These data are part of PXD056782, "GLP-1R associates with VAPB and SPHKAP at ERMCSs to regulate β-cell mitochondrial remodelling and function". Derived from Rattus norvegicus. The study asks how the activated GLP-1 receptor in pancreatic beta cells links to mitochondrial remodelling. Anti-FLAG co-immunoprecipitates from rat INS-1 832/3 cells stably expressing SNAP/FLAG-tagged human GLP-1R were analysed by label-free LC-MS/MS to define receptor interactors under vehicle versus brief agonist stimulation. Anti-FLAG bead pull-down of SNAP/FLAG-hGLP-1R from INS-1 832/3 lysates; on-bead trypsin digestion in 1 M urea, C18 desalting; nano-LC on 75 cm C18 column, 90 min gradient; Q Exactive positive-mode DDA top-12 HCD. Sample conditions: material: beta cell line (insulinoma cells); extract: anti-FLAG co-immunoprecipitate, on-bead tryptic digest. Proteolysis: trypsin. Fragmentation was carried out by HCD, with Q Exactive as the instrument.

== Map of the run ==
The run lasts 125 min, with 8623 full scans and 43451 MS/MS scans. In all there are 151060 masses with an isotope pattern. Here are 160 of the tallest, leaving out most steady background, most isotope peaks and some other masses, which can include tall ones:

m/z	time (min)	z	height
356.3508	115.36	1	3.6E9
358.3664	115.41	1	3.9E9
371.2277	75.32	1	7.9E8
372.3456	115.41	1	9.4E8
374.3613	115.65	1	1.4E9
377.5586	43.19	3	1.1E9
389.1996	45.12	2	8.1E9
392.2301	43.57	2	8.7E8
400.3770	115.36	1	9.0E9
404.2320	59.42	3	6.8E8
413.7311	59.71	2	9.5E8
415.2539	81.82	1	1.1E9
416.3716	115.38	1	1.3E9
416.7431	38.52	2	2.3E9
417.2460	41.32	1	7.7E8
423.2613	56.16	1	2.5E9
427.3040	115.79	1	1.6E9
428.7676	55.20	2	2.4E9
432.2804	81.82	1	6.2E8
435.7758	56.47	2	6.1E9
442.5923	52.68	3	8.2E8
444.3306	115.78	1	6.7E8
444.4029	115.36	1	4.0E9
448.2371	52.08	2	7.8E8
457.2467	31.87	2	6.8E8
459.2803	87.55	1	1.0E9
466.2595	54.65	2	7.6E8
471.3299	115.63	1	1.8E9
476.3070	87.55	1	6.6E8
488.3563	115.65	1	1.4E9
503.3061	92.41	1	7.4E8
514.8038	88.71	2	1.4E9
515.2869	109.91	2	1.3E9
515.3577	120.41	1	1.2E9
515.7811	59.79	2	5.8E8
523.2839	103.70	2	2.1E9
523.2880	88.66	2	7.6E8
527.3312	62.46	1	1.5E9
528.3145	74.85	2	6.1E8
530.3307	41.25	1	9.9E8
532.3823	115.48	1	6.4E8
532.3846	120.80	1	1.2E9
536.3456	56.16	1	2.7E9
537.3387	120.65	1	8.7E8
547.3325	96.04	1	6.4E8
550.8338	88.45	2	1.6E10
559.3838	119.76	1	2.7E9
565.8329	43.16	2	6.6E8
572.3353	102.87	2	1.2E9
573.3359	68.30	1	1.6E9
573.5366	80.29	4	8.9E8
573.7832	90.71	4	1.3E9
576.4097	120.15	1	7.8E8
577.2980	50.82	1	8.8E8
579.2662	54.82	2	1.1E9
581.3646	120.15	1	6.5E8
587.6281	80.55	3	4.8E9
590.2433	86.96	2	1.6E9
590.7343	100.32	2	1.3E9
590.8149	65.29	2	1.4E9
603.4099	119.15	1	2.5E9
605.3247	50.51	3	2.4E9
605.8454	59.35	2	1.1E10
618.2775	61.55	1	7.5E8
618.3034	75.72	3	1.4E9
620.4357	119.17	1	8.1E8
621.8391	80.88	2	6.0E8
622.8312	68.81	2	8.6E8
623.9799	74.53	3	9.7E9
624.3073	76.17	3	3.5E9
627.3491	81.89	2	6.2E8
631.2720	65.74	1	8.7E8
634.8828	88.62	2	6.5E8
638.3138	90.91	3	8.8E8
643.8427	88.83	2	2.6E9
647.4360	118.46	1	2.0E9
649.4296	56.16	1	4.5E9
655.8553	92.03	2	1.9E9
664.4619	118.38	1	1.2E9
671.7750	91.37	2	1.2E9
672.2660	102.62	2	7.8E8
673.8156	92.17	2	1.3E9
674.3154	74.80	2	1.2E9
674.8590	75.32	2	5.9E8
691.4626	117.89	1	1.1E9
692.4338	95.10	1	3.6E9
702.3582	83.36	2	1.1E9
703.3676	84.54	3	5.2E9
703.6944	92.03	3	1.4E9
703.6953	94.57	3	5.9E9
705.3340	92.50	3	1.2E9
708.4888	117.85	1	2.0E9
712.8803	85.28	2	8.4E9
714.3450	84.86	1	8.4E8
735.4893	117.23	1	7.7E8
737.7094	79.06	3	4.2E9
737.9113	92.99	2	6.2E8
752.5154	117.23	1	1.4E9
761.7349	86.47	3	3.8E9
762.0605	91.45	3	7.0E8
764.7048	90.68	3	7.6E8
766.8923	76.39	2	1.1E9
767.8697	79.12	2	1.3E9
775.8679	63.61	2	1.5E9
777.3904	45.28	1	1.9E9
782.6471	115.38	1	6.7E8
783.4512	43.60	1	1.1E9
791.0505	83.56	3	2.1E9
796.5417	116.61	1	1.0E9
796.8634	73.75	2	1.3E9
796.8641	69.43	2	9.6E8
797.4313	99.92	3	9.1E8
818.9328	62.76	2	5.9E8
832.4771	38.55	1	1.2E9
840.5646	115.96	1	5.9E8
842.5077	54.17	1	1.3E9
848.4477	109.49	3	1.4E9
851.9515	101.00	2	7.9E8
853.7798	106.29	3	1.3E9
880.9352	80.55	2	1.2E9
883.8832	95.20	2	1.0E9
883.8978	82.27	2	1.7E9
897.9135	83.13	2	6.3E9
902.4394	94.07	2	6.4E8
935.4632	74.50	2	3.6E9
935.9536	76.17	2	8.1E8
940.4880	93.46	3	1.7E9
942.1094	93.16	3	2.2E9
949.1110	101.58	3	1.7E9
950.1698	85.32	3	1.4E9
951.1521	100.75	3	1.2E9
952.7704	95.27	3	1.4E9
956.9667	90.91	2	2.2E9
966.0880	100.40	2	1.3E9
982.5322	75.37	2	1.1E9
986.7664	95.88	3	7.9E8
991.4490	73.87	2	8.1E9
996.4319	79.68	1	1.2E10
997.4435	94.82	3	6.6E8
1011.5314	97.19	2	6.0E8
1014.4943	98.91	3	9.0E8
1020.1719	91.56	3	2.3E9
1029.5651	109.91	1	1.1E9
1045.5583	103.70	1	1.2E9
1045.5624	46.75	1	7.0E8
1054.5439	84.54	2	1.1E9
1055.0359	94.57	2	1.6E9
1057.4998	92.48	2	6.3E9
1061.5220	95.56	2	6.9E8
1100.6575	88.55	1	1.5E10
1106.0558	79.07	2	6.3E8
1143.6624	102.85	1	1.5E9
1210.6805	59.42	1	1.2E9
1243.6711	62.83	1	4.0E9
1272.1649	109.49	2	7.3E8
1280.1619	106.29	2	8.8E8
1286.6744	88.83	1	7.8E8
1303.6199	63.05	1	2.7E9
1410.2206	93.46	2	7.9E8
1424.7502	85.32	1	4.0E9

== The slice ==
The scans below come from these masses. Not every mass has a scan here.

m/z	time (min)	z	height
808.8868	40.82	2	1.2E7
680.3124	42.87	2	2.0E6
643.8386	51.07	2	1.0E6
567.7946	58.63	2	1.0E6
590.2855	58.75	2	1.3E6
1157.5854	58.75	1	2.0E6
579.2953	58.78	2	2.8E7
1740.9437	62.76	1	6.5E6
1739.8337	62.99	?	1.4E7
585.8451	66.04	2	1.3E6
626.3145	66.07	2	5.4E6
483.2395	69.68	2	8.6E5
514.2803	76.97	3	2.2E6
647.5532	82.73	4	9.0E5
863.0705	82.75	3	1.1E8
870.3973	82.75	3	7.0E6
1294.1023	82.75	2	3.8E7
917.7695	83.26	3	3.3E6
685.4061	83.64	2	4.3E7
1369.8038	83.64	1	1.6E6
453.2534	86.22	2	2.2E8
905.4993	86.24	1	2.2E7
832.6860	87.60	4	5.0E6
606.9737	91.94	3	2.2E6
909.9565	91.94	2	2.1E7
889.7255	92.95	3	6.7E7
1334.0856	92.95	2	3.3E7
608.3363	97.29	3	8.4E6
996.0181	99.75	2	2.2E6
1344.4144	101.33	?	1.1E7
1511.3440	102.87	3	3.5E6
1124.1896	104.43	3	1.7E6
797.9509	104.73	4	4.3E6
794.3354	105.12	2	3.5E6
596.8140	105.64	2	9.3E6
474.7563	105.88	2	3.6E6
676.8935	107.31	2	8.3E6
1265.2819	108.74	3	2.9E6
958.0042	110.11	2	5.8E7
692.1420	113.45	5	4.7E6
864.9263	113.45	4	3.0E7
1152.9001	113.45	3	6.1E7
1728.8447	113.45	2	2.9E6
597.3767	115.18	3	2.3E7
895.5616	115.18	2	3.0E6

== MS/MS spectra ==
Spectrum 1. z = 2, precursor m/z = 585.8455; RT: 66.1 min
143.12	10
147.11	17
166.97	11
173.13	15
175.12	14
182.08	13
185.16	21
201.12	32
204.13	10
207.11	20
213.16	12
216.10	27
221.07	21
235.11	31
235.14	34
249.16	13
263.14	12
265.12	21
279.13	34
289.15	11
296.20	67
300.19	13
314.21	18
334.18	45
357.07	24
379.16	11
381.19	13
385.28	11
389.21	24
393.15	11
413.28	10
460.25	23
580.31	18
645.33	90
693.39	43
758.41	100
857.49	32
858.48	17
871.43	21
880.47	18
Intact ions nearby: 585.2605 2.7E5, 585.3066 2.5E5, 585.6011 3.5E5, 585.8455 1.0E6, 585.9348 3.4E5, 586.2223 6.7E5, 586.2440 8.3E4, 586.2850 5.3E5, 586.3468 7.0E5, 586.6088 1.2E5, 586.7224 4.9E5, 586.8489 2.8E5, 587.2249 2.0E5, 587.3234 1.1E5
Annotation: y1+ at 147.11, y2+ at 204.13, y4+ at 389.21, y5+ at 460.25, y7+ at 645.33, y8+ at 758.41, y9+ at 857.49, b2+ at 201.12, b3+ at 314.21, b4+ at 413.28, b3-H2O+ at 296.20, a2+ at 173.13, a4+ at 385.28, int(LV-CO) at 185.16, int(LV) at 213.16, int(SLV) at 300.19
Rank 1: LSLVIGQAGQGK
How sure: very strong

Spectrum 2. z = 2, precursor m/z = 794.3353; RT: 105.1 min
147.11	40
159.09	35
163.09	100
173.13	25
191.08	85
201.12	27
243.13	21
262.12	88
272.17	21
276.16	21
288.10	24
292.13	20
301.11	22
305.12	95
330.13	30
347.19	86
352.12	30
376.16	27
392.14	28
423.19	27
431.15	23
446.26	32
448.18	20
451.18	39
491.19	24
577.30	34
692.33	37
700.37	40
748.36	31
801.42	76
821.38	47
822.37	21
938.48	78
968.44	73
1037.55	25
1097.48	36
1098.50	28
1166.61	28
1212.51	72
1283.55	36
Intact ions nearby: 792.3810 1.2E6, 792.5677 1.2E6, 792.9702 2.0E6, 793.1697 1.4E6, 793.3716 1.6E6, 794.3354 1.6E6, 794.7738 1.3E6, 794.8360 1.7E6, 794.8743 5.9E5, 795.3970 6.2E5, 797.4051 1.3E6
Annotation: y1+ at 147.11, y2+ at 276.16, y3+ at 347.19, y4+ at 446.26, y5+ at 577.30, y6+ at 692.33, y7+ at 821.38, y8+ at 968.44, y9+ at 1097.48, y10+ at 1212.51, y11+ at 1283.55, b1+ at 191.08, b2+ at 305.12, b4+ at 491.19, b2-NH3+ at 288.10, a1+ at 163.09, int(NAD) at 301.11, int(DEF) at 392.14
Rank 1: [Carbamyl]-FNADEFEDMVAEK
How sure: moderate

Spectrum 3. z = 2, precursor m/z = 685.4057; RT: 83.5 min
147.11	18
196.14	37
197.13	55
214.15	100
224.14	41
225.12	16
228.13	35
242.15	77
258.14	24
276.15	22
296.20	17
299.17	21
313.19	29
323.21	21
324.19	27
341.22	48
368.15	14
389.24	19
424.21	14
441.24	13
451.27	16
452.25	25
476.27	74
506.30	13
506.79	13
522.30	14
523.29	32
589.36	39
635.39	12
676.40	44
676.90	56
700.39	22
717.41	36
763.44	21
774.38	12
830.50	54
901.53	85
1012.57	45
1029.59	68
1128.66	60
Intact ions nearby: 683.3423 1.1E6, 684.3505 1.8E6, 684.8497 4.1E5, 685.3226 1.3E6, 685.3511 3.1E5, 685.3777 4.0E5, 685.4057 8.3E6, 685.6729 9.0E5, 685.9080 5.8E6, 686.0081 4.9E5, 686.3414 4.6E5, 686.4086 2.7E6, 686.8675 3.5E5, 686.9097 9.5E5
Annotation: y1+ at 147.11, y2+ at 276.15, y3+ at 389.24, y4+ at 476.27, y5+ at 589.36, y6+ at 717.41, y7+ at 830.50, y8+ at 901.53, y8++ at 451.27, y9+ at 1029.59, y10+ at 1128.66, b2+ at 242.15, b3+ at 341.22, y2-H2O+ at 258.14, y6-NH3+ at 700.39, y9-NH3+ at 1012.57, y9-H2O++ at 506.30, b2-H2O+ at 224.14, b2-NH3+ at 225.12, b3-H2O+ at 323.21, b3-NH3+ at 324.19, b4-NH3+ at 452.25, b5-H2O+ at 522.30, b5-NH3+ at 523.29, b7-H2O+ at 763.44, a2+ at 214.15, prec-H2O++ at 676.40, int(VQ) at 228.13, int(VQA) at 299.17, int(QAL) at 313.19, int(QALQ) at 441.24, prec-H2O++ 13C at 676.90
Rank 1: QLVQALQISLEK
How sure: very strong

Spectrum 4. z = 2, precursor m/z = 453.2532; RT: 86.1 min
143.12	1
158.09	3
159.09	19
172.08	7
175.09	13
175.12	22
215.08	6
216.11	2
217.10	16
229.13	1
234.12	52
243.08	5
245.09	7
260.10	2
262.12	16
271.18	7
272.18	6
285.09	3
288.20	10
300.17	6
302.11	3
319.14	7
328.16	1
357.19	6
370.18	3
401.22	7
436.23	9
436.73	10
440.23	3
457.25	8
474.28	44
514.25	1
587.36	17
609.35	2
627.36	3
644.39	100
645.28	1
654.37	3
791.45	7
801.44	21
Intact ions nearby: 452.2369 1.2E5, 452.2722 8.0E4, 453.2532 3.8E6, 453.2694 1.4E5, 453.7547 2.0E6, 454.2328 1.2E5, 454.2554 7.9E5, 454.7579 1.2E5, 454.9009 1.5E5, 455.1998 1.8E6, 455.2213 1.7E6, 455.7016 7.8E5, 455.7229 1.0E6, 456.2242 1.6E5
Annotation: y1+ at 175.12, y2+ at 288.20, y3+ at 474.28, y4+ at 587.36, y5+ at 644.39, y6+ at 791.45, b2+ at 262.12, b3+ at 319.14, y1-NH3+ at 158.09, y2-NH3+ at 271.18, y3-NH3+ at 457.25, y5-NH3+ at 627.36, b2-NH3+ at 245.09, b3-NH3+ at 302.11, a2+ at 234.12, int(IW-CO) at 272.18, int(IW) at 300.17, int(GIW) at 357.19, imm W at 159.09
Rank 1: NFGIWLR
How sure: very strong

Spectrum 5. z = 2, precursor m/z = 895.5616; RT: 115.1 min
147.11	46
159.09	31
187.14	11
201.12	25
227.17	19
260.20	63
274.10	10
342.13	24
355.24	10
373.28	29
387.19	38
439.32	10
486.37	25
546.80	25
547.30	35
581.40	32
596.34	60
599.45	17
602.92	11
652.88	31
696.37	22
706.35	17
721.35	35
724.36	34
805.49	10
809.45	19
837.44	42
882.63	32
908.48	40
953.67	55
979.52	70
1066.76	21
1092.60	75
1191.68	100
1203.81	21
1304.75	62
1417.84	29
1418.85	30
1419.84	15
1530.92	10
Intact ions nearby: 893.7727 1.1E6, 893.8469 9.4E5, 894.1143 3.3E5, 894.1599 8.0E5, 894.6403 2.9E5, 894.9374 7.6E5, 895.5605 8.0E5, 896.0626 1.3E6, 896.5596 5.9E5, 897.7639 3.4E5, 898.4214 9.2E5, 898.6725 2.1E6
Annotation: y1+ at 147.11, y2+ at 260.20, y3+ at 373.28, y4+ at 486.37, y5+ at 599.45, y8+ at 882.63, y9+ at 953.67, y10+ at 1066.76, y11+ at 1203.81, b4+ at 387.19, b7+ at 724.36, b8+ at 837.44, b9+ at 908.48, b10+ at 979.52, b11+ at 1092.60, b11++ at 546.80, b12+ at 1191.68, b12++ at 596.34, b13+ at 1304.75, b13++ at 652.88, b14+ at 1417.84, b15+ at 1530.92, b7-H2O+ at 706.35, a2+ at 187.14, a7+ at 696.37, a8+ at 809.45, int(LS) at 201.12, int(IL) at 227.17, int(TGD) at 274.10, int(AAIV) at 355.24, int(IVIL) at 439.32, b14+ 13C at 1418.85
Rank 1: LTGDLSHLAAIVILLLK
How sure: very strong

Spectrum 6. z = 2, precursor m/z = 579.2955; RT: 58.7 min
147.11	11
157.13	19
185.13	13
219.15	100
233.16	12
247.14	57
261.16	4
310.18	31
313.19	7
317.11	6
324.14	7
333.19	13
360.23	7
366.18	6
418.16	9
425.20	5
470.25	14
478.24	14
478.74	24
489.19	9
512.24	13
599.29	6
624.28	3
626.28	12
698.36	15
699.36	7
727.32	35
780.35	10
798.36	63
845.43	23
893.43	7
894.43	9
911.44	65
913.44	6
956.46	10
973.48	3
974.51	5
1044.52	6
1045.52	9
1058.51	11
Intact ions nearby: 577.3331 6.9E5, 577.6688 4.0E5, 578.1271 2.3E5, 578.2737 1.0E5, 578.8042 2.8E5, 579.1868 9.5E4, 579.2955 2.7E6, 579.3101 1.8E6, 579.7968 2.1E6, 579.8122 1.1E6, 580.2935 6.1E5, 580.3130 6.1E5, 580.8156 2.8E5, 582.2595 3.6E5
Annotation: y1+ at 147.11, y2+ at 310.18, y3+ at 425.20, y4+ at 512.24, y5+ at 626.28, y6+ at 727.32, y7+ at 798.36, y8+ at 911.44, y9+ at 1058.51, b2+ at 247.14, b3+ at 360.23, y7-H2O+ at 780.35, y8-H2O+ at 893.43, a2+ at 219.15, int(FL-CO) at 233.16, int(FL) at 261.16, int(NSD) at 317.11, int(TNSD) at 418.16
Rank 1: VFLATNSDYK
How sure: very strong
Likely interfering peptide: LAQFVEHWK (2+), giving b2+ at 185.13, b3+ at 313.19, y2+ at 333.19, y3+ at 470.25, y4+ at 599.29, y5+ at 698.36, y6+ at 845.43, y7+ at 973.48

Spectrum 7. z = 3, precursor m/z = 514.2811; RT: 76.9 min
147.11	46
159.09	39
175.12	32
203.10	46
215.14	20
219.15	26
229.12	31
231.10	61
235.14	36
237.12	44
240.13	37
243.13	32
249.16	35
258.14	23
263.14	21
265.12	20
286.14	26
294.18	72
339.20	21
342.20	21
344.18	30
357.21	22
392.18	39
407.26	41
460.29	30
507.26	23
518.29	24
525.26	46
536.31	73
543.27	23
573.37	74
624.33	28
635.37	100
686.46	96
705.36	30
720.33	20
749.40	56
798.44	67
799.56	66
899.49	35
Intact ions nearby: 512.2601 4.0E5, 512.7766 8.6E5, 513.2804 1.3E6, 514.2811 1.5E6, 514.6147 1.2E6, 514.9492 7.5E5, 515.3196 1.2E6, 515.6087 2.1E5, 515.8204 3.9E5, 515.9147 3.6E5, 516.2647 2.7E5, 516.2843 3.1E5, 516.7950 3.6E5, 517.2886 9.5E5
Annotation: y1+ at 147.11, y2+ at 294.18, y3+ at 407.26, y4+ at 536.31, y5+ at 635.37, y6+ at 798.44, y7+ at 899.49, b2+ at 258.14, b3+ at 357.21, b11++ at 624.33, y4-H2O+ at 518.29, b2-H2O+ at 240.13, b3-H2O+ at 339.20, b5-H2O+ at 525.26, b5-H2O++ at 263.14, int(EL-CO) at 215.14, int(EV) at 229.12, int(TY-CO) at 237.12, int(EL) at 243.13, int(TY) at 265.12, int(VGE) at 286.14, int(VEL) at 342.20, int(YVE) at 392.18
Rank 1: EKVGEVTYVELFK
How sure: very strong

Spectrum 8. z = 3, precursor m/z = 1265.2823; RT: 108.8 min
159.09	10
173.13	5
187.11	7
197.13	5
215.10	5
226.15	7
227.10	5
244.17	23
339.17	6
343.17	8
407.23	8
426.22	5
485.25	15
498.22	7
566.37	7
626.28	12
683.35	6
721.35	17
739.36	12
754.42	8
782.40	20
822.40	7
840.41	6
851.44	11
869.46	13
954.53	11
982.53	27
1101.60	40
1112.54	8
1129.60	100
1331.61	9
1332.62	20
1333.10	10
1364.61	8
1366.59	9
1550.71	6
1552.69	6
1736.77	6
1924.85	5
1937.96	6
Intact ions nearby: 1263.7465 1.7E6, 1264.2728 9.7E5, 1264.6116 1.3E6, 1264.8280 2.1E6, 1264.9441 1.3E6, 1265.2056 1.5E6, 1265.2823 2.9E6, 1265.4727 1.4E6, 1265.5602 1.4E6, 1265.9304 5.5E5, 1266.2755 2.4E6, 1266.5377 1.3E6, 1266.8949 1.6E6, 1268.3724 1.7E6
Annotation: y2+ at 244.17, y3++ at 187.11, b8+ at 840.41, y2-H2O+ at 226.15
Rank 1: FAAPVQPEEERRPYPHDEELEVLM[Oxidation]AAEAQAEPK at M+1
How sure: weak

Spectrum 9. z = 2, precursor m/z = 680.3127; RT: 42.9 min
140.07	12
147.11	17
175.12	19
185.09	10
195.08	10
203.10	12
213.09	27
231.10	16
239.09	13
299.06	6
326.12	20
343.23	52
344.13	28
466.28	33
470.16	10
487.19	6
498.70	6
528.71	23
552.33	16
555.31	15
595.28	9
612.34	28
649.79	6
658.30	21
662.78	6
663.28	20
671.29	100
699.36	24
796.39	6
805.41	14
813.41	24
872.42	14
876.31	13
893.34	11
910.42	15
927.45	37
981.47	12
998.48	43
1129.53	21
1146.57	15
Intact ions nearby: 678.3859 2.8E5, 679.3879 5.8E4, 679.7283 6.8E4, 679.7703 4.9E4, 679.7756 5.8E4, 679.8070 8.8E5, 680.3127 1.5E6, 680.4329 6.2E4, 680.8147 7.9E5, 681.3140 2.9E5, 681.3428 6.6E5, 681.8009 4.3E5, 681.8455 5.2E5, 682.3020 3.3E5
Annotation: y1+ at 147.11, y3+ at 343.23, y5+ at 555.31, y6+ at 612.34, y7+ at 699.36, y8+ at 813.41, y9+ at 927.45, y10+ at 998.48, y11+ at 1129.53, b2+ at 231.10, y8-NH3+ at 796.39, y9-NH3+ at 910.42, y10-NH3+ at 981.47, b2-H2O+ at 213.09, b3-H2O+ at 344.13, a2+ at 203.10
Rank 1: ETMANNSGPDPVK
How sure: very strong

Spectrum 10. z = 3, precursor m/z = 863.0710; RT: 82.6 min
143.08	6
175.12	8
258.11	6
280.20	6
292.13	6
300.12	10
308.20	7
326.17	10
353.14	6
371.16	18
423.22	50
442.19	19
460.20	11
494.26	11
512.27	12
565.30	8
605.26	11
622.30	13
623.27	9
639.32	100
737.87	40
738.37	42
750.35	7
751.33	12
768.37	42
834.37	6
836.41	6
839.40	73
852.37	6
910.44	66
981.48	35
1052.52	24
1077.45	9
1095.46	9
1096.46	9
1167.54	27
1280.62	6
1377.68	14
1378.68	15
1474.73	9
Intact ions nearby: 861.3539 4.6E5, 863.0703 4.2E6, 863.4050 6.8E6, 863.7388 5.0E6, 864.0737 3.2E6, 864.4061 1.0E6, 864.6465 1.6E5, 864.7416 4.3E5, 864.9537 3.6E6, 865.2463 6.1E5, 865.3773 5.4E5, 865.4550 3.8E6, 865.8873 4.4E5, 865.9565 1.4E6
Annotation: y1+ at 175.12, y5+ at 639.32, y6+ at 768.37, y7+ at 839.40, y8+ at 910.44, y9+ at 981.48, y10+ at 1052.52, y11+ at 1167.54, y12+ at 1280.62, y13+ at 1377.68, y14+ at 1474.73, y14++ at 737.87, b5+ at 460.20, b6+ at 623.27, b7+ at 751.33, b8+ at 852.37, y5-NH3+ at 622.30, y6-H2O+ at 750.35, b3-H2O+ at 300.12, b4-H2O+ at 371.16, b5-H2O+ at 442.19, b6-H2O+ at 605.26, b8-H2O+ at 834.37, b11-H2O+ at 1095.46, int(AA) at 143.08, int(DAA) at 258.11, int(YQ) at 292.13, int(PPI) at 308.20, int(PID) at 326.17, int(PPID) at 423.22, int(PPIDA) at 494.26, int(PPIDAA) at 565.30, y14++ 13C at 738.37, b11-H2O+ 13C at 1096.46, y13+ 13C at 1378.68
Rank 1: ESTAAYQTSSSPPIDAAAAEPYGFR
How sure: very strong

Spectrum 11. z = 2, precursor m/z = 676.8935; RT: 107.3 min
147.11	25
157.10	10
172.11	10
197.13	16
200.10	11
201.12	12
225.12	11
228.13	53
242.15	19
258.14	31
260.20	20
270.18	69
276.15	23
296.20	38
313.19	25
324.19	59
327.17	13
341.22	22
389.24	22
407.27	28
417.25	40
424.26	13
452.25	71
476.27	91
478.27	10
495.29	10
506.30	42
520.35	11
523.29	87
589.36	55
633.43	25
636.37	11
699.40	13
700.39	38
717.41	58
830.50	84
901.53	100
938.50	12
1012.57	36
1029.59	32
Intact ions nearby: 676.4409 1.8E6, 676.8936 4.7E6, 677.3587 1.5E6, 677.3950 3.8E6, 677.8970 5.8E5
Compared with scan 3, this peptide measures about 17.02 Da lighter. Shared peaks include that scan's y2+, y3+, y4+, y5+, y6+, y7+, y8+ and y9+. Shifted by that mass: scan 3's b2+ to 225.12, b3+ to 324.19.
Annotation: y1+ at 147.11, y2+ at 276.15, y3+ at 389.24, y4+ at 476.27, y5+ at 589.36, y6+ at 717.41, y7+ at 830.50, y8+ at 901.53, y9+ at 1029.59, b2+ at 225.12, b3+ at 324.19, b4+ at 452.25, b5+ at 523.29, b6+ at 636.37, y2-H2O+ at 258.14, y6-H2O+ at 699.40, y6-NH3+ at 700.39, y9-NH3+ at 1012.57, y9-H2O++ at 506.30, a2+ at 197.13, a3+ at 296.20, a4+ at 424.26, a5+ at 495.29, int(QA-CO) at 172.11, int(QA) at 200.10, int(IS) at 201.12, int(VQ) at 228.13, int(LQ) at 242.15, int(QAL) at 313.19, int(LVQ) at 341.22
Rank 1: [Gln->pyro-Glu]-QLVQALQISLEK
How sure: very strong

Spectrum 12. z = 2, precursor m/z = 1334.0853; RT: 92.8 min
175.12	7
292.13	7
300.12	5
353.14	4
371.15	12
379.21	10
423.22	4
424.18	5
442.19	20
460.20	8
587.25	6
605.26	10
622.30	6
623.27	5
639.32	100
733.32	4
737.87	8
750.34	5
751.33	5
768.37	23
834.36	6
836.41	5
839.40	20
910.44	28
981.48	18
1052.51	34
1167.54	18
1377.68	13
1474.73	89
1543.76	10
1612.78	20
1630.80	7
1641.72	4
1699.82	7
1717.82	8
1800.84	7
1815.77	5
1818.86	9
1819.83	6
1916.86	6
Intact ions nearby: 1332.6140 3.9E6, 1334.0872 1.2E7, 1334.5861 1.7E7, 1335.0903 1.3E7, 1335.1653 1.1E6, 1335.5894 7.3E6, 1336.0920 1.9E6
Against scan 10, the neutral mass is about 79.96 Da heavier. Recurring here: scan 10's y7+, y8+, y9+, y10+, y11+, y13+, y14+ and y14++.
Annotation: y1+ at 175.12, y3+ at 379.21, y5+ at 639.32, y6+ at 768.37, y7+ at 839.40, y8+ at 910.44, y9+ at 981.48, y10+ at 1052.51, y11+ at 1167.54, y13+ at 1377.68, y14+ at 1474.73, y14++ at 737.87, y15+ at 1641.72, y17+ at 1815.77, y18+ at 1916.86, b5+ at 460.20, b6+ at 623.27, b7+ at 751.33, y5-NH3+ at 622.30, y15-H3PO4+ at 1543.76, y16-H3PO4+ at 1630.80, y17-H3PO4+ at 1717.82, y18-H3PO4+ at 1818.86, b3-H2O+ at 300.12, b4-H2O+ at 371.15, b5-H2O+ at 442.19, b6-H2O+ at 605.26, b7-H2O+ at 733.32, b8-H2O+ at 834.36, int(YQ) at 292.13, int(PPID) at 423.22
Rank 1: ESTAAYQTSSS[Phospho]PPIDAAAAEPYGFR
How sure: very strong

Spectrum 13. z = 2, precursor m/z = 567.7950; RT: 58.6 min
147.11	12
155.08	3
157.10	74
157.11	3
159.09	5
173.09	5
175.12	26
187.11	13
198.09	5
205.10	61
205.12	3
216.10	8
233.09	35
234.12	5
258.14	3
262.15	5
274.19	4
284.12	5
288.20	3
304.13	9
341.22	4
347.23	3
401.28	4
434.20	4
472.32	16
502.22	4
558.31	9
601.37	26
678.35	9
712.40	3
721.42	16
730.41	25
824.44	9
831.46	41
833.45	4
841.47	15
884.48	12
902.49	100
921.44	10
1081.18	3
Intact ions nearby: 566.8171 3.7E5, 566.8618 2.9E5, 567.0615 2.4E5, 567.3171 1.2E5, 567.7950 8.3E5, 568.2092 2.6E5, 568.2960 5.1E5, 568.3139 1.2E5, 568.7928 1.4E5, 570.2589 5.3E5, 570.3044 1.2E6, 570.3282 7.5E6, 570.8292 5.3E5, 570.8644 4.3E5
Annotation: y1+ at 175.12, y2+ at 288.20, y3+ at 401.28, y4+ at 472.32, y5+ at 601.37, y6+ at 730.41, y7+ at 831.46, y8+ at 902.49, b2+ at 233.09, b3+ at 304.13, y1-H2O+ at 157.11, y6-H2O+ at 712.40, y8-H2O+ at 884.48, a2+ at 205.10, int(AT-H2O) at 155.08, int(AT) at 173.09
Rank 1: TMATEEAIIR
How sure: very strong

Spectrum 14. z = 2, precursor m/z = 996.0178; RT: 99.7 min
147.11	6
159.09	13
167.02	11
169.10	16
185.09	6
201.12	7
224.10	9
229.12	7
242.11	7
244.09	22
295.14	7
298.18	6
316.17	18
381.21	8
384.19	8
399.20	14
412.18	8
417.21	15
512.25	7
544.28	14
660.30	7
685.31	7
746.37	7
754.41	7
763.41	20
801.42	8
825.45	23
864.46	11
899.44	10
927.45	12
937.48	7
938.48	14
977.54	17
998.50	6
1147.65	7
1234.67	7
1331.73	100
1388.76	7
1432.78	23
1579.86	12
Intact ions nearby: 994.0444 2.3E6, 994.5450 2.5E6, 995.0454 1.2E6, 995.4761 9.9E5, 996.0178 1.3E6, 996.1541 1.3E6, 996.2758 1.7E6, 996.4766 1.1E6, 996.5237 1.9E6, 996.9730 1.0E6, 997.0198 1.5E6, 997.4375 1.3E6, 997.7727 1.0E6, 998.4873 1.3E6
Annotation: y7+ at 763.41, y8+ at 864.46, y9+ at 977.54, y11+ at 1147.65, y12+ at 1234.67, y13+ at 1331.73, y14+ at 1432.78, y15+ at 1579.86, b2+ at 244.09, b4+ at 412.18, b6+ at 660.30, y7-NH3+ at 746.37, a4+ at 384.19, int(PA) at 169.10, int(PS) at 185.09, int(PSG-H2O) at 224.10, int(PSG) at 242.11, int(PAF) at 316.17, int(PAFT) at 417.21
Rank 1: DQPAFTPSGILTPYALGSR
How sure: very strong

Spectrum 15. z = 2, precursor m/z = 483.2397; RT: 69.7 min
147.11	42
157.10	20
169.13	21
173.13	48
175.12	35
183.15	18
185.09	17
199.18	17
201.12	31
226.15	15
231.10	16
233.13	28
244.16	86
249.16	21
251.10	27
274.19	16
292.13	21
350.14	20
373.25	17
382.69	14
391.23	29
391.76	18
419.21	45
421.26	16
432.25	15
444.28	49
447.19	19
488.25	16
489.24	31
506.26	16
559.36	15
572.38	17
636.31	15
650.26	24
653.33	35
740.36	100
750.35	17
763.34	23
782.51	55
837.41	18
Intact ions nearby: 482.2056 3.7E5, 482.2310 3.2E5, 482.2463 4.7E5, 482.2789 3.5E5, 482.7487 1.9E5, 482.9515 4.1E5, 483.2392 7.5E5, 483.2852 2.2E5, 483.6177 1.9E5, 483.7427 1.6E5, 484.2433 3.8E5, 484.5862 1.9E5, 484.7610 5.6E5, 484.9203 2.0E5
Annotation: y1+ at 147.11, y2+ at 244.16, y3+ at 391.23, y4+ at 506.26, y5+ at 653.33, y6+ at 740.36, y7+ at 837.41, y7++ at 419.21, y2-H2O+ at 226.15, y4-H2O+ at 488.25, int(SFD) at 350.14, int(PSFD) at 447.19
Rank 1: AGPSFDFPK
How sure: very strong

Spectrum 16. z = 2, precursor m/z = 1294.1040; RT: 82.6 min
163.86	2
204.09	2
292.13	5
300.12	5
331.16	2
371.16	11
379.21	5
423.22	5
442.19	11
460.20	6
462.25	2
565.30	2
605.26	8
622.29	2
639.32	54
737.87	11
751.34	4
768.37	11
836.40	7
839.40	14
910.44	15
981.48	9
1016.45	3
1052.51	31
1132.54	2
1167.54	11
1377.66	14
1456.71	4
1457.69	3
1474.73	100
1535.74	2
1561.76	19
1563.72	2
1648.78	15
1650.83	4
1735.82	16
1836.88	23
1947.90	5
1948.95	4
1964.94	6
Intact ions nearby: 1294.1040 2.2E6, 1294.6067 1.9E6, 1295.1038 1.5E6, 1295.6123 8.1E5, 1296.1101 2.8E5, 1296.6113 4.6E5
The same neutral mass as scan 10, at another charge and at about the same time. Recurring here: that scan's y7+, y8+, y9+, y10+, y11+, y13+, y14+ and y14++.
Annotation: y3+ at 379.21, y5+ at 639.32, y6+ at 768.37, y7+ at 839.40, y8+ at 910.44, y9+ at 981.48, y10+ at 1052.51, y11+ at 1167.54, y13+ at 1377.66, y14+ at 1474.73, y14++ at 737.87, y15+ at 1561.76, y16+ at 1648.78, y17+ at 1735.82, y18+ at 1836.88, y19+ at 1964.94, b5+ at 460.20, b7+ at 751.34, y5-NH3+ at 622.29, y14-H2O+ at 1456.71, y14-NH3+ at 1457.69, y19-NH3+ at 1947.90, b3-H2O+ at 300.12, b4-H2O+ at 371.16, b5-H2O+ at 442.19, b6-H2O+ at 605.26, int(YQ) at 292.13, int(STAA) at 331.16, int(PPID) at 423.22, int(PPIDAA) at 565.30
Rank 1: ESTAAYQTSSSPPIDAAAAEPYGFR
How sure: very strong

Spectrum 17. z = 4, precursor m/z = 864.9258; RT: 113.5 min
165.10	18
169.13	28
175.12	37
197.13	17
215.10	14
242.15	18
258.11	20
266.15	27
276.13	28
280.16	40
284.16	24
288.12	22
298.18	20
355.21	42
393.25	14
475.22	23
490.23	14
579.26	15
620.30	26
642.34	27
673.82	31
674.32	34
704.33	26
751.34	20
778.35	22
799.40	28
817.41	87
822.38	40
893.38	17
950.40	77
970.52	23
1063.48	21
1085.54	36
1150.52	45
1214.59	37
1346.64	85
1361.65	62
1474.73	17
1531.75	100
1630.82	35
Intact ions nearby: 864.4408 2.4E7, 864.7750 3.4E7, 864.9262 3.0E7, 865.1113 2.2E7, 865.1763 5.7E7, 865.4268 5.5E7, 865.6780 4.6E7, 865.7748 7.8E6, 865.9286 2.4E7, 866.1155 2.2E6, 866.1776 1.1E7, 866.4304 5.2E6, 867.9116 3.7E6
Annotation: y3+ at 355.21, y6+ at 642.34, y9+ at 970.52, y10+ at 1085.54, y11+ at 1214.59, y12+ at 1361.65, y13+ at 1474.73, y14+ at 1531.75, y15+ at 1630.82, b2+ at 276.13, b6+ at 620.30, b7+ at 751.34, b8+ at 822.38, int(EAS) at 288.12
Rank 1: FQSSAVMALQEASEAYLVGLFEDTNLCAIHAK
How sure: strong

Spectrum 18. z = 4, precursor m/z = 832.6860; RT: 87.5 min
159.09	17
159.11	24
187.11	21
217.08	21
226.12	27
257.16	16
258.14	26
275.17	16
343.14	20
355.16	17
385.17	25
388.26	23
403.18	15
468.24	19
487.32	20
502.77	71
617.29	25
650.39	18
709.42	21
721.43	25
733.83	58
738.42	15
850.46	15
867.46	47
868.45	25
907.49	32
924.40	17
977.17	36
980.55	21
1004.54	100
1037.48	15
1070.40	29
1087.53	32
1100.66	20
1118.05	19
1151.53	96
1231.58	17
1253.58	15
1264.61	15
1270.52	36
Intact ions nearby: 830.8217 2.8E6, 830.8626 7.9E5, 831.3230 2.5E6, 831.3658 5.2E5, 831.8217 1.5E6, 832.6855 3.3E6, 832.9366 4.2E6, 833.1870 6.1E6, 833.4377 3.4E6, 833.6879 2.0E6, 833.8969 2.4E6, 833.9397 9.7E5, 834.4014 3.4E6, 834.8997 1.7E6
Annotation: y2+ at 275.17, y3+ at 388.26, y4+ at 487.32, y5+ at 650.39, y6+ at 721.43, y8+ at 907.49, y9+ at 1004.54, y9++ at 502.77, y19++ at 1118.05, b6+ at 738.42, b7+ at 867.46, y2-H2O+ at 257.16, y2-NH3+ at 258.14, int(PGEA) at 355.16, int(TEPG) at 385.17, int(PQLE) at 468.24, int(PGEAYV) at 617.29
Rank 1: [Carbamyl]-DIKPQLELIEDEEKLKETEPGEAYVIQK
How sure: very weak

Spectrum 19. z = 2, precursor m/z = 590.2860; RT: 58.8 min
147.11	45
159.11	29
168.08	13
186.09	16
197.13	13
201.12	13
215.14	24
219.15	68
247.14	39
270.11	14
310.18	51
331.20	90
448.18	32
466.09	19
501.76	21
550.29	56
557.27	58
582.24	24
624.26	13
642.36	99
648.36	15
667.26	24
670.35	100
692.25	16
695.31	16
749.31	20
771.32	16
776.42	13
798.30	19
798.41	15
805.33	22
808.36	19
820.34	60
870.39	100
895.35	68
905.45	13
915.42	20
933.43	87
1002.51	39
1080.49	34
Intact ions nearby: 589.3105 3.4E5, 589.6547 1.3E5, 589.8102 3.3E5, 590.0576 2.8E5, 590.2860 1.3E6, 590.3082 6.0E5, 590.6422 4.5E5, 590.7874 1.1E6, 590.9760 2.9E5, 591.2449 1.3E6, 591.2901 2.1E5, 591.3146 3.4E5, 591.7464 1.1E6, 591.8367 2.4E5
Against scan 6, the neutral mass is about 21.98 Da heavier. The peaks in common include scan 6's b2+, y1+ and y2+. Moved by the same mass: that scan's y6+ to 749.31, y7+ to 820.34, y8+ to 933.43, y9+ to 1080.49.
Annotation: y1+ at 147.11, y2+ at 310.18, y6+ at 749.31, y7+ at 820.34, y8+ at 933.43, y9+ at 1080.49, b2+ at 247.14, b8+ at 870.39, y8-H2O+ at 915.42, a2+ at 219.15
Rank 1: VFLATNSDYK plus a sodium ion in place of a proton (+21.982 Da), site not determined
How sure: strong

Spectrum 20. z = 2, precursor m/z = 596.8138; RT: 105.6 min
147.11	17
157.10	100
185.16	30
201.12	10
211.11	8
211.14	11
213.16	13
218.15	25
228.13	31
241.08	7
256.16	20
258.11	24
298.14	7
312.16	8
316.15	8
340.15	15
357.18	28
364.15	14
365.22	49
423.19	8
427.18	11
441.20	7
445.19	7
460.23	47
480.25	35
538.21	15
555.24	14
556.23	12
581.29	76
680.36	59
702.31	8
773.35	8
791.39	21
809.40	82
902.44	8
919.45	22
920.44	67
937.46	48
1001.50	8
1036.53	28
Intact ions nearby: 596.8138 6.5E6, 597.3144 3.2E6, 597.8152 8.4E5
Annotation: y1+ at 147.11, y2+ at 218.15, y3+ at 365.22, y4+ at 480.25, y5+ at 581.29, y6+ at 680.36, y7+ at 809.40, y8+ at 937.46, y9+ at 1036.53, b1+ at 157.10, b2+ at 256.16, y2-NH3+ at 201.12, y7-H2O+ at 791.39, y8-H2O+ at 919.45, y8-NH3+ at 920.44, y8-H2O++ at 460.23, int(VQ) at 228.13, int(QE) at 258.11, int(VTD-H2O) at 298.14, int(VTD) at 316.15, int(VQE) at 357.18, int(TDF) at 364.15, int(EVTD) at 445.19
Rank 1: [Carbamyl]-LVQEVTDFAK
How sure: strong

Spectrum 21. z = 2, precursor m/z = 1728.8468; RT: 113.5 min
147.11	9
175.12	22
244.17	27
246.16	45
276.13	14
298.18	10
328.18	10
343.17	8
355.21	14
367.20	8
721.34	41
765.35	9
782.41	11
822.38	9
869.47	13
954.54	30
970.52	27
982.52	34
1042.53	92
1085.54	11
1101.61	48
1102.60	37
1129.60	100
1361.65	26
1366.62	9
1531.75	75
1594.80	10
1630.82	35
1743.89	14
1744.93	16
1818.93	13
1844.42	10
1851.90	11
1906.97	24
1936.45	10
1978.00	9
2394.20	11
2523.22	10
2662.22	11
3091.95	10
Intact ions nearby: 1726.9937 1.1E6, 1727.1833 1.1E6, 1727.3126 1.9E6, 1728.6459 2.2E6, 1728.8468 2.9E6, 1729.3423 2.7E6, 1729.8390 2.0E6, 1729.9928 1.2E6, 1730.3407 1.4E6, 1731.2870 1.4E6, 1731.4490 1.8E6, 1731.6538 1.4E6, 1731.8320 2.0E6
The same neutral mass as scan 17, in a different charge state and at about the same time. The peaks in common include that scan's b2+, b8+, y3+, y9+, y10+, y12+, y14+ and y15+.
Annotation: y1+ at 147.11, y3+ at 355.21, y8+ at 869.47, y9+ at 970.52, y10+ at 1085.54, y12+ at 1361.65, y14+ at 1531.75, y15+ at 1630.82, y16+ at 1743.89, y17+ at 1906.97, y18+ at 1978.00, b2+ at 276.13, b8+ at 822.38
Rank 1: FQSSAVMALQEASEAYLVGLFEDTNLCAIHAK
How sure: strong

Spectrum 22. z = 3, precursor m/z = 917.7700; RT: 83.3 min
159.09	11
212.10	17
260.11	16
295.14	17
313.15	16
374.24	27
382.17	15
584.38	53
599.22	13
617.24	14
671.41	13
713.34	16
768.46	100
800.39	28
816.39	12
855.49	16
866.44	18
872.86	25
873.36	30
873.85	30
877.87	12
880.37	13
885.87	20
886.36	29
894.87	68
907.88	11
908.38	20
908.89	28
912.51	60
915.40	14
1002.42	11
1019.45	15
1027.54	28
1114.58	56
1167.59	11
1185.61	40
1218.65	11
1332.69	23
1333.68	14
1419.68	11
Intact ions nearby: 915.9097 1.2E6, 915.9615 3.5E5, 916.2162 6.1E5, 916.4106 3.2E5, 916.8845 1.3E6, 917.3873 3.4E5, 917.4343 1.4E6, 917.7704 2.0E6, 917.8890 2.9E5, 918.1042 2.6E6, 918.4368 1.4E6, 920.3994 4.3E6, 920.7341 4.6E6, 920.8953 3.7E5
Annotation: y4+ at 374.24, y6+ at 584.38, y7+ at 671.41, y8+ at 768.46, y9+ at 855.49, y10+ at 912.51, y11+ at 1027.54, y12+ at 1114.58, y13+ at 1185.61, b2+ at 260.11, b10+ at 1019.45, y13-H2O+ at 1167.59, b6-H2O+ at 617.24, b10-NH3+ at 1002.42, int(PN) at 212.10, int(PNT-H2O) at 295.14, int(PNT) at 313.15
Rank 1: MQSNSSPSISPNTSFASDGSPSPLGGLK at M+1
How sure: strong

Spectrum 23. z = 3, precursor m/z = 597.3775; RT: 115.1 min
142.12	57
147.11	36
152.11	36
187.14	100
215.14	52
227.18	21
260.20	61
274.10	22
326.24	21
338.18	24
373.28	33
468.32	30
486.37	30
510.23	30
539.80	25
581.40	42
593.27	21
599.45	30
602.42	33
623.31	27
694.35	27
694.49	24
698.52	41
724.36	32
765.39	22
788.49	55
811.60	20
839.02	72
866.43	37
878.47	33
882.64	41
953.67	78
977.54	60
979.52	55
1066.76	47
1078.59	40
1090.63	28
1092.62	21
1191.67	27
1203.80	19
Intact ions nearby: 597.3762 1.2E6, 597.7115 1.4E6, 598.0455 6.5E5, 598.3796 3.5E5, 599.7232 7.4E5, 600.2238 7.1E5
Same neutral mass as scan 5, in a different charge state and at about the same time. Recurring here: scan 5's y1+, y2+, y3+, y4+, y5+, y8+, y9+ and y10+.
Annotation: y1+ at 147.11, y2+ at 260.20, y3+ at 373.28, y3++ at 187.14, y4+ at 486.37, y5+ at 599.45, y6+ at 698.52, y7+ at 811.60, y8+ at 882.64, y9+ at 953.67, y10+ at 1066.76, y11++ at 602.42, y15++ at 788.49, y16++ at 839.02, b2+ at 215.14, b7+ at 724.36, b10+ at 979.52, b12+ at 1191.67, int(IL) at 227.18, int(TGD) at 274.10, int(IVI) at 326.24, int(LSH) at 338.18
Rank 1: LTGDLSHLAAIVILLLK
How sure: very strong

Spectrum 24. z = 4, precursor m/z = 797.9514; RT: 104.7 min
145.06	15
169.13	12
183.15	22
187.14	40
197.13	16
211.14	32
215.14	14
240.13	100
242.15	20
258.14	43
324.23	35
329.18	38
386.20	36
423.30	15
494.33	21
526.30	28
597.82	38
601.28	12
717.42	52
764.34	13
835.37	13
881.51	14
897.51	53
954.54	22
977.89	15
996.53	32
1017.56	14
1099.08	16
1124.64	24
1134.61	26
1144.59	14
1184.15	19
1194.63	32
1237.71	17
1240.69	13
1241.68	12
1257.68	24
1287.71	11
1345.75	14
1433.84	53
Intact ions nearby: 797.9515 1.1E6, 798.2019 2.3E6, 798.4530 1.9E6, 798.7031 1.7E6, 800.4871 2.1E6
Annotation: y4+ at 526.30, y7+ at 881.51, y8+ at 996.53, y9+ at 1124.64, y10+ at 1237.71, y12+ at 1433.84, y12++ at 717.42, y17++ at 1017.56, y18++ at 1099.08, y19++ at 1134.61, y20++ at 1184.15, y21++ at 1240.69, y23++ at 1345.75, y23+++ at 897.51, y26+++ at 977.89, b1+ at 145.06, b2+ at 258.14, b3+ at 329.18, b4+ at 386.20, b2-H2O+ at 240.13, int(PV-CO) at 169.13, int(LP-CO) at 183.15, int(PV) at 197.13, int(LP) at 211.14, int(LAG) at 242.15, int(LPL) at 324.23, int(PLLV) at 423.30, int(PLLVA) at 494.33
Rank 1: [Carbamyl]-TLAGLPLLVAYKDDEIPVLKDELIHELK
How sure: strong

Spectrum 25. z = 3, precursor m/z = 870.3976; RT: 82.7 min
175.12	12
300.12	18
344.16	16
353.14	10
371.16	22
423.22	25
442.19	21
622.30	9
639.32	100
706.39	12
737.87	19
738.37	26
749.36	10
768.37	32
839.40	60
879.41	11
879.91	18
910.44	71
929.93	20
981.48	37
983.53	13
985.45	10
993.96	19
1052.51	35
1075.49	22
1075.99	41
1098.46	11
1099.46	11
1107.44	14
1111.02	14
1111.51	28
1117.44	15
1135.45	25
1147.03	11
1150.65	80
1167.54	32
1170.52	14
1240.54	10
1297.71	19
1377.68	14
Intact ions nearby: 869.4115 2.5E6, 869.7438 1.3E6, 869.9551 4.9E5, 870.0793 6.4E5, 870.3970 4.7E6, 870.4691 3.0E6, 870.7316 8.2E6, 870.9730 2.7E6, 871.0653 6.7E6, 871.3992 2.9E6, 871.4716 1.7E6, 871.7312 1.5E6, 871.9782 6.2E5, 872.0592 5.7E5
Annotation: nothing assigned
Rank 1: no reliable match

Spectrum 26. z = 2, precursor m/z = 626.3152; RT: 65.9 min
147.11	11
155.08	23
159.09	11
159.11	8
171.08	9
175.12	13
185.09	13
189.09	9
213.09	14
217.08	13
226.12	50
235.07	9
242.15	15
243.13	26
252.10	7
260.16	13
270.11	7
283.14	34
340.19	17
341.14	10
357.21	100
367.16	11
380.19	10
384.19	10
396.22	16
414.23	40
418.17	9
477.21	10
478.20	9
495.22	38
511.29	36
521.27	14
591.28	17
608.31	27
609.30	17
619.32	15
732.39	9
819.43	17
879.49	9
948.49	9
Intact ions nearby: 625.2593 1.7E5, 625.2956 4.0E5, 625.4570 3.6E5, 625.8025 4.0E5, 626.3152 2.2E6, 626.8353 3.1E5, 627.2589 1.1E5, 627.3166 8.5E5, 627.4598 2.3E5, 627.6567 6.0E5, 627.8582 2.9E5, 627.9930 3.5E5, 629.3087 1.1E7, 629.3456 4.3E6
Annotation: y1+ at 175.12, y5+ at 619.32, y7+ at 819.43, y8+ at 948.49
Rank 1: SSQESIVCELR at M+1
How sure: weak
Competing matches: DKFEAMQRAR - very weak
Different peptides fit this precursor.

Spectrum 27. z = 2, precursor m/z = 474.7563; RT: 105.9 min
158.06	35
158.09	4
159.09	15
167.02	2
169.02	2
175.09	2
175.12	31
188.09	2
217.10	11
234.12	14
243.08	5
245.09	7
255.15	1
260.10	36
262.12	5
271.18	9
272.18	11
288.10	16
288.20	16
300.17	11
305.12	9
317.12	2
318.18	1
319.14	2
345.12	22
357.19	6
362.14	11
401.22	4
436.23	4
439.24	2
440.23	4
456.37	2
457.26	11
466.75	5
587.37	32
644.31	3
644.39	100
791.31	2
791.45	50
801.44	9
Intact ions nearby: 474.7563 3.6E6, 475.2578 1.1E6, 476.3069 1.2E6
Relative to scan 4, the neutral mass is about 43.01 Da heavier. Recurring here: that scan's y1+, y2+, y4+, y5+ and y6+. Moved by the same mass: that scan's b2+ to 305.12, b3+ to 362.14.
Annotation: y1+ at 175.12, y2+ at 288.20, y4+ at 587.37, y5+ at 644.39, y6+ at 791.45, b1+ at 158.06, b2+ at 305.12, b3+ at 362.14, y1-NH3+ at 158.09, y2-NH3+ at 271.18, y3-NH3+ at 457.26, b2-NH3+ at 288.10, b3-NH3+ at 345.12, int(IW-CO) at 272.18, int(IW) at 300.17, int(FGI) at 318.18, int(GIW) at 357.19, imm W at 159.09
Rank 1: [Carbamyl]-NFGIWLR
How sure: strong

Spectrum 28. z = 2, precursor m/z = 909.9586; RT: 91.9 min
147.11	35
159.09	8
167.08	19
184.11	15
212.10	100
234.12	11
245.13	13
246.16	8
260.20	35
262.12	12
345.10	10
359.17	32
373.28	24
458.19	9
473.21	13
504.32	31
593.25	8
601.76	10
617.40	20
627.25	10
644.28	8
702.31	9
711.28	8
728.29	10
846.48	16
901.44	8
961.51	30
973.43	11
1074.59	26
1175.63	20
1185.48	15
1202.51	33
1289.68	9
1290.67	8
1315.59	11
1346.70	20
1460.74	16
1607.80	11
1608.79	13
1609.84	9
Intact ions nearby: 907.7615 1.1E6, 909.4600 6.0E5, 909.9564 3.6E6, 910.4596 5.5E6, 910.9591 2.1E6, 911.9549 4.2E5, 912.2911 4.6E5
Annotation: y1+ at 147.11, y2+ at 260.20, y3+ at 373.28, y4+ at 504.32, y5+ at 617.40, y7+ at 846.48, y8+ at 961.51, y9+ at 1074.59, y10+ at 1175.63, y11+ at 1289.68, y12+ at 1346.70, y13+ at 1460.74, y14+ at 1607.80, b2+ at 212.10, b3+ at 359.17, b4+ at 473.21, b6+ at 644.28, b9+ at 973.43, b11+ at 1202.51, b12+ at 1315.59, b6-NH3+ at 627.25, b7-NH3+ at 728.29, b11-NH3+ at 1185.48, a2+ at 184.11, prec-NH3++ at 901.44, int(NF-CO) at 234.12, int(IM) at 245.13, int(NF) at 262.12, int(DND) at 345.10, int(LDND) at 458.19, y14+ 13C at 1608.79
Rank 1: PNFNGNTLDNDIMLIK
How sure: very strong

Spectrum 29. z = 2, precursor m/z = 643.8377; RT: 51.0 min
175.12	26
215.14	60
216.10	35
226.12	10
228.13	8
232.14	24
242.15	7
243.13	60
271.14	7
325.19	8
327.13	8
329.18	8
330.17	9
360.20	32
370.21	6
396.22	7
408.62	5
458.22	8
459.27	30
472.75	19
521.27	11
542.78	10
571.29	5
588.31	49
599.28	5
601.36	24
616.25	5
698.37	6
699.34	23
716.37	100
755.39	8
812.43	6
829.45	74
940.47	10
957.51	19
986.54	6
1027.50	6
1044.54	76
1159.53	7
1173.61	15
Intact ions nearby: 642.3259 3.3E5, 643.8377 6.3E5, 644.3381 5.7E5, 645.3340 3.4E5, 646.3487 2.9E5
Annotation: y1+ at 175.12, y2+ at 232.14, y3+ at 360.20, y4+ at 459.27, y5+ at 588.31, y6+ at 716.37, y7+ at 829.45, y8+ at 957.51, y9+ at 1044.54, b2+ at 243.13, b3+ at 330.17, b4+ at 458.22, y5-NH3+ at 571.29, y6-NH3+ at 699.34, y7-NH3+ at 812.43, a2+ at 215.14, int(SQ) at 216.10, int(VQ) at 228.13, int(QL) at 242.15, int(SQL) at 329.18, int(QLQ) at 370.21
Rank 1: LESQLQEVQGR
How sure: very strong

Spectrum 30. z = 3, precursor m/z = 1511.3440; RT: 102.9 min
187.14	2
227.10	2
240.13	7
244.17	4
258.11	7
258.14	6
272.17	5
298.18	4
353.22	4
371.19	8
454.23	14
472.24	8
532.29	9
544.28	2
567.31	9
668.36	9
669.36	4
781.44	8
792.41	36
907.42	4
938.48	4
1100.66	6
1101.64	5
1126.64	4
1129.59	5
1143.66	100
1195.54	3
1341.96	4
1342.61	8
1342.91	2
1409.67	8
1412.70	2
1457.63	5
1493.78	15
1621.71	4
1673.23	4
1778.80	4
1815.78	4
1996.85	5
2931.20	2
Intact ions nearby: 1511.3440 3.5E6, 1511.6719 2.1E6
Annotation: y2+ at 272.17, y4+ at 532.29, y6+ at 792.41, y7+ at 907.42, y10+ at 1195.54, y11+ at 1342.61, y12+ at 1457.63, y15+ at 1778.80, y28++ at 1673.23, y31++ at 1815.78, b3+ at 258.14, b3-H2O+ at 240.13, b4-H2O+ at 353.22
Rank 1: GVTIGIMDDGIDYLHPDLAYN[Deamidated]YNSDASYDFSSNDPYPYPR
How sure: very weak
Competing matches: GVTIGIMDDGIDYLHPDLAYNYN[Deamidated]SDASYDFSSNDPYPYPR - very weak; GVTIGIMDDGIDYLHPDLAYNYNSDASYDFSSNDPYPYPR at M+1 - very weak
The extra dalton could be deamidation or an isotope peak.

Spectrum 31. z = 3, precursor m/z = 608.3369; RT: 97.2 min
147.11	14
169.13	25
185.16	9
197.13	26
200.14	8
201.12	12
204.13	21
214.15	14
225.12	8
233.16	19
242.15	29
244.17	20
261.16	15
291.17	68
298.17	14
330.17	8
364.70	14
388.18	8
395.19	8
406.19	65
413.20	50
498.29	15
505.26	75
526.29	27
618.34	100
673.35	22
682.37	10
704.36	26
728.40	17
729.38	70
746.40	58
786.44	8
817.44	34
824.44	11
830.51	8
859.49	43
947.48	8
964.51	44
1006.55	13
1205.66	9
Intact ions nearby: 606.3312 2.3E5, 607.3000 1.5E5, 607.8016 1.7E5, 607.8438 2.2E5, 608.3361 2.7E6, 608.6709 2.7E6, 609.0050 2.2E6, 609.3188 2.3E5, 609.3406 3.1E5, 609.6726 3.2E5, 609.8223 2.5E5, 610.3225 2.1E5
Annotation: y1+ at 147.11, y2+ at 204.13, y3+ at 291.17, y4+ at 406.19, y5+ at 505.26, y6+ at 618.34, y7+ at 746.40, y8+ at 859.49, y9+ at 1006.55, b6+ at 704.36, b7+ at 817.44, b8+ at 964.51, b10+ at 1205.66, y4-H2O+ at 388.18, y7-H2O+ at 728.40, y7-NH3+ at 729.38, y7-H2O++ at 364.70, b8-NH3+ at 947.48, int(PV-CO) at 169.13, int(PV) at 197.13, int(VT) at 201.12, int(LQ-CO) at 214.15, int(LF-CO) at 233.16, int(LQ) at 242.15, int(LF) at 261.16, int(PVT) at 298.17, int(TDL) at 330.17, int(PVTD) at 413.20, int(PVTDLF) at 673.35
Rank 1: YKPVTDLFLQLVDSGK
How sure: very strong

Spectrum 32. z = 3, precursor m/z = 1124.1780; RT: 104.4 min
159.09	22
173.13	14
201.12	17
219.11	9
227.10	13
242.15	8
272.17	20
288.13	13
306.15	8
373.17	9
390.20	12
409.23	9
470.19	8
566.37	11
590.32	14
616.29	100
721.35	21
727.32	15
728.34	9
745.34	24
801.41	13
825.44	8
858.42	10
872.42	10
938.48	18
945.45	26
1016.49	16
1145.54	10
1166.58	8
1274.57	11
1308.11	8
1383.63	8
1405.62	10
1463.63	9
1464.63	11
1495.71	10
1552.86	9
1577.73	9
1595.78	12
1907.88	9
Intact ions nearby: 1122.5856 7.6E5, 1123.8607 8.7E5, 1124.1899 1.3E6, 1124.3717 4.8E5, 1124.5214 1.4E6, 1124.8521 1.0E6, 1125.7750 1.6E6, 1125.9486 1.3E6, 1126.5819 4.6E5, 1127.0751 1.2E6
Annotation: y3+ at 390.20, y5+ at 616.29, y6+ at 745.34, y6++ at 373.17, y7+ at 858.42, y8+ at 945.45, y9+ at 1016.49, y10+ at 1145.54, y11+ at 1274.57, y12+ at 1405.62, y6-H2O+ at 727.32, b14-H2O+ at 1463.63, b14-NH3+ at 1464.63, int(SL-CO) at 173.13, int(SL) at 201.12, int(EP) at 227.10, int(LQ) at 242.15, int(EPEN) at 470.19
Rank 1: EAINNVDTSSSDFTILQEMEEASLEPENEK at M+1
How sure: strong

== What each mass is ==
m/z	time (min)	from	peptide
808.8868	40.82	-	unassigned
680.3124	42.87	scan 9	ETMANNSGPDPVK
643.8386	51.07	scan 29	LESQLQEVQGR
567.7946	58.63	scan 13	TMATEEAIIR
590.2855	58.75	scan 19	VFLATNSDYK plus a sodium ion in place of a proton (+21.982 Da), site not determined
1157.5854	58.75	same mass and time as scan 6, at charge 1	VFLATNSDYK
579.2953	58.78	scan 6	VFLATNSDYK
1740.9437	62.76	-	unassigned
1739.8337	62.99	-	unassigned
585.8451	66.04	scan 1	LSLVIGQAGQGK
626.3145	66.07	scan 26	SSQESIVCELR at M+1 (uncertain)
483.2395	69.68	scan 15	AGPSFDFPK
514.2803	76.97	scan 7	EKVGEVTYVELFK
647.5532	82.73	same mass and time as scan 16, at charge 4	ESTAAYQTSSSPPIDAAAAEPYGFR
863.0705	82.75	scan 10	ESTAAYQTSSSPPIDAAAAEPYGFR
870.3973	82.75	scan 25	unassigned
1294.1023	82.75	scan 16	ESTAAYQTSSSPPIDAAAAEPYGFR
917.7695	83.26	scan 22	MQSNSSPSISPNTSFASDGSPSPLGGLK at M+1
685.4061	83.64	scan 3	QLVQALQISLEK
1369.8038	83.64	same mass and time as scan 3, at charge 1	QLVQALQISLEK
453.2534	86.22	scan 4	NFGIWLR
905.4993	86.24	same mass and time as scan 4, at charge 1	NFGIWLR
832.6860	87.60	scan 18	[Carbamyl]-DIKPQLELIEDEEKLKETEPGEAYVIQK (only a guess)
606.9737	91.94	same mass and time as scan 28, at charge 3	PNFNGNTLDNDIMLIK
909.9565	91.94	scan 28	PNFNGNTLDNDIMLIK
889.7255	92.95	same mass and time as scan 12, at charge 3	ESTAAYQTSSS[Phospho]PPIDAAAAEPYGFR
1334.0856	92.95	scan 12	ESTAAYQTSSS[Phospho]PPIDAAAAEPYGFR
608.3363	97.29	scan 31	YKPVTDLFLQLVDSGK
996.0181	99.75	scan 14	DQPAFTPSGILTPYALGSR
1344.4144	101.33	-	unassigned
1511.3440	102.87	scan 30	GVTIGIMDDGIDYLHPDLAYN[Deamidated]YNSDASYDFSSNDPYPYPR (uncertain)
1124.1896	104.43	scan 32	EAINNVDTSSSDFTILQEMEEASLEPENEK at M+1
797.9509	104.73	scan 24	[Carbamyl]-TLAGLPLLVAYKDDEIPVLKDELIHELK
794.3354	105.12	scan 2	[Carbamyl]-FNADEFEDMVAEK (uncertain)
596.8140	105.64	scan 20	[Carbamyl]-LVQEVTDFAK
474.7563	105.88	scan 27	[Carbamyl]-NFGIWLR
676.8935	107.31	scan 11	[Gln->pyro-Glu]-QLVQALQISLEK
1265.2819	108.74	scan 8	FAAPVQPEEERRPYPHDEELEVLM[Oxidation]AAEAQAEPK at M+1 (uncertain)
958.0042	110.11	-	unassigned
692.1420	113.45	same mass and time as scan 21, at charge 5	FQSSAVMALQEASEAYLVGLFEDTNLCAIHAK
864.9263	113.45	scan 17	FQSSAVMALQEASEAYLVGLFEDTNLCAIHAK
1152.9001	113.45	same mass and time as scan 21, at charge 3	FQSSAVMALQEASEAYLVGLFEDTNLCAIHAK
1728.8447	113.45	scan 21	FQSSAVMALQEASEAYLVGLFEDTNLCAIHAK
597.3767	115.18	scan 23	LTGDLSHLAAIVILLLK
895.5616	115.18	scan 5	LTGDLSHLAAIVILLLK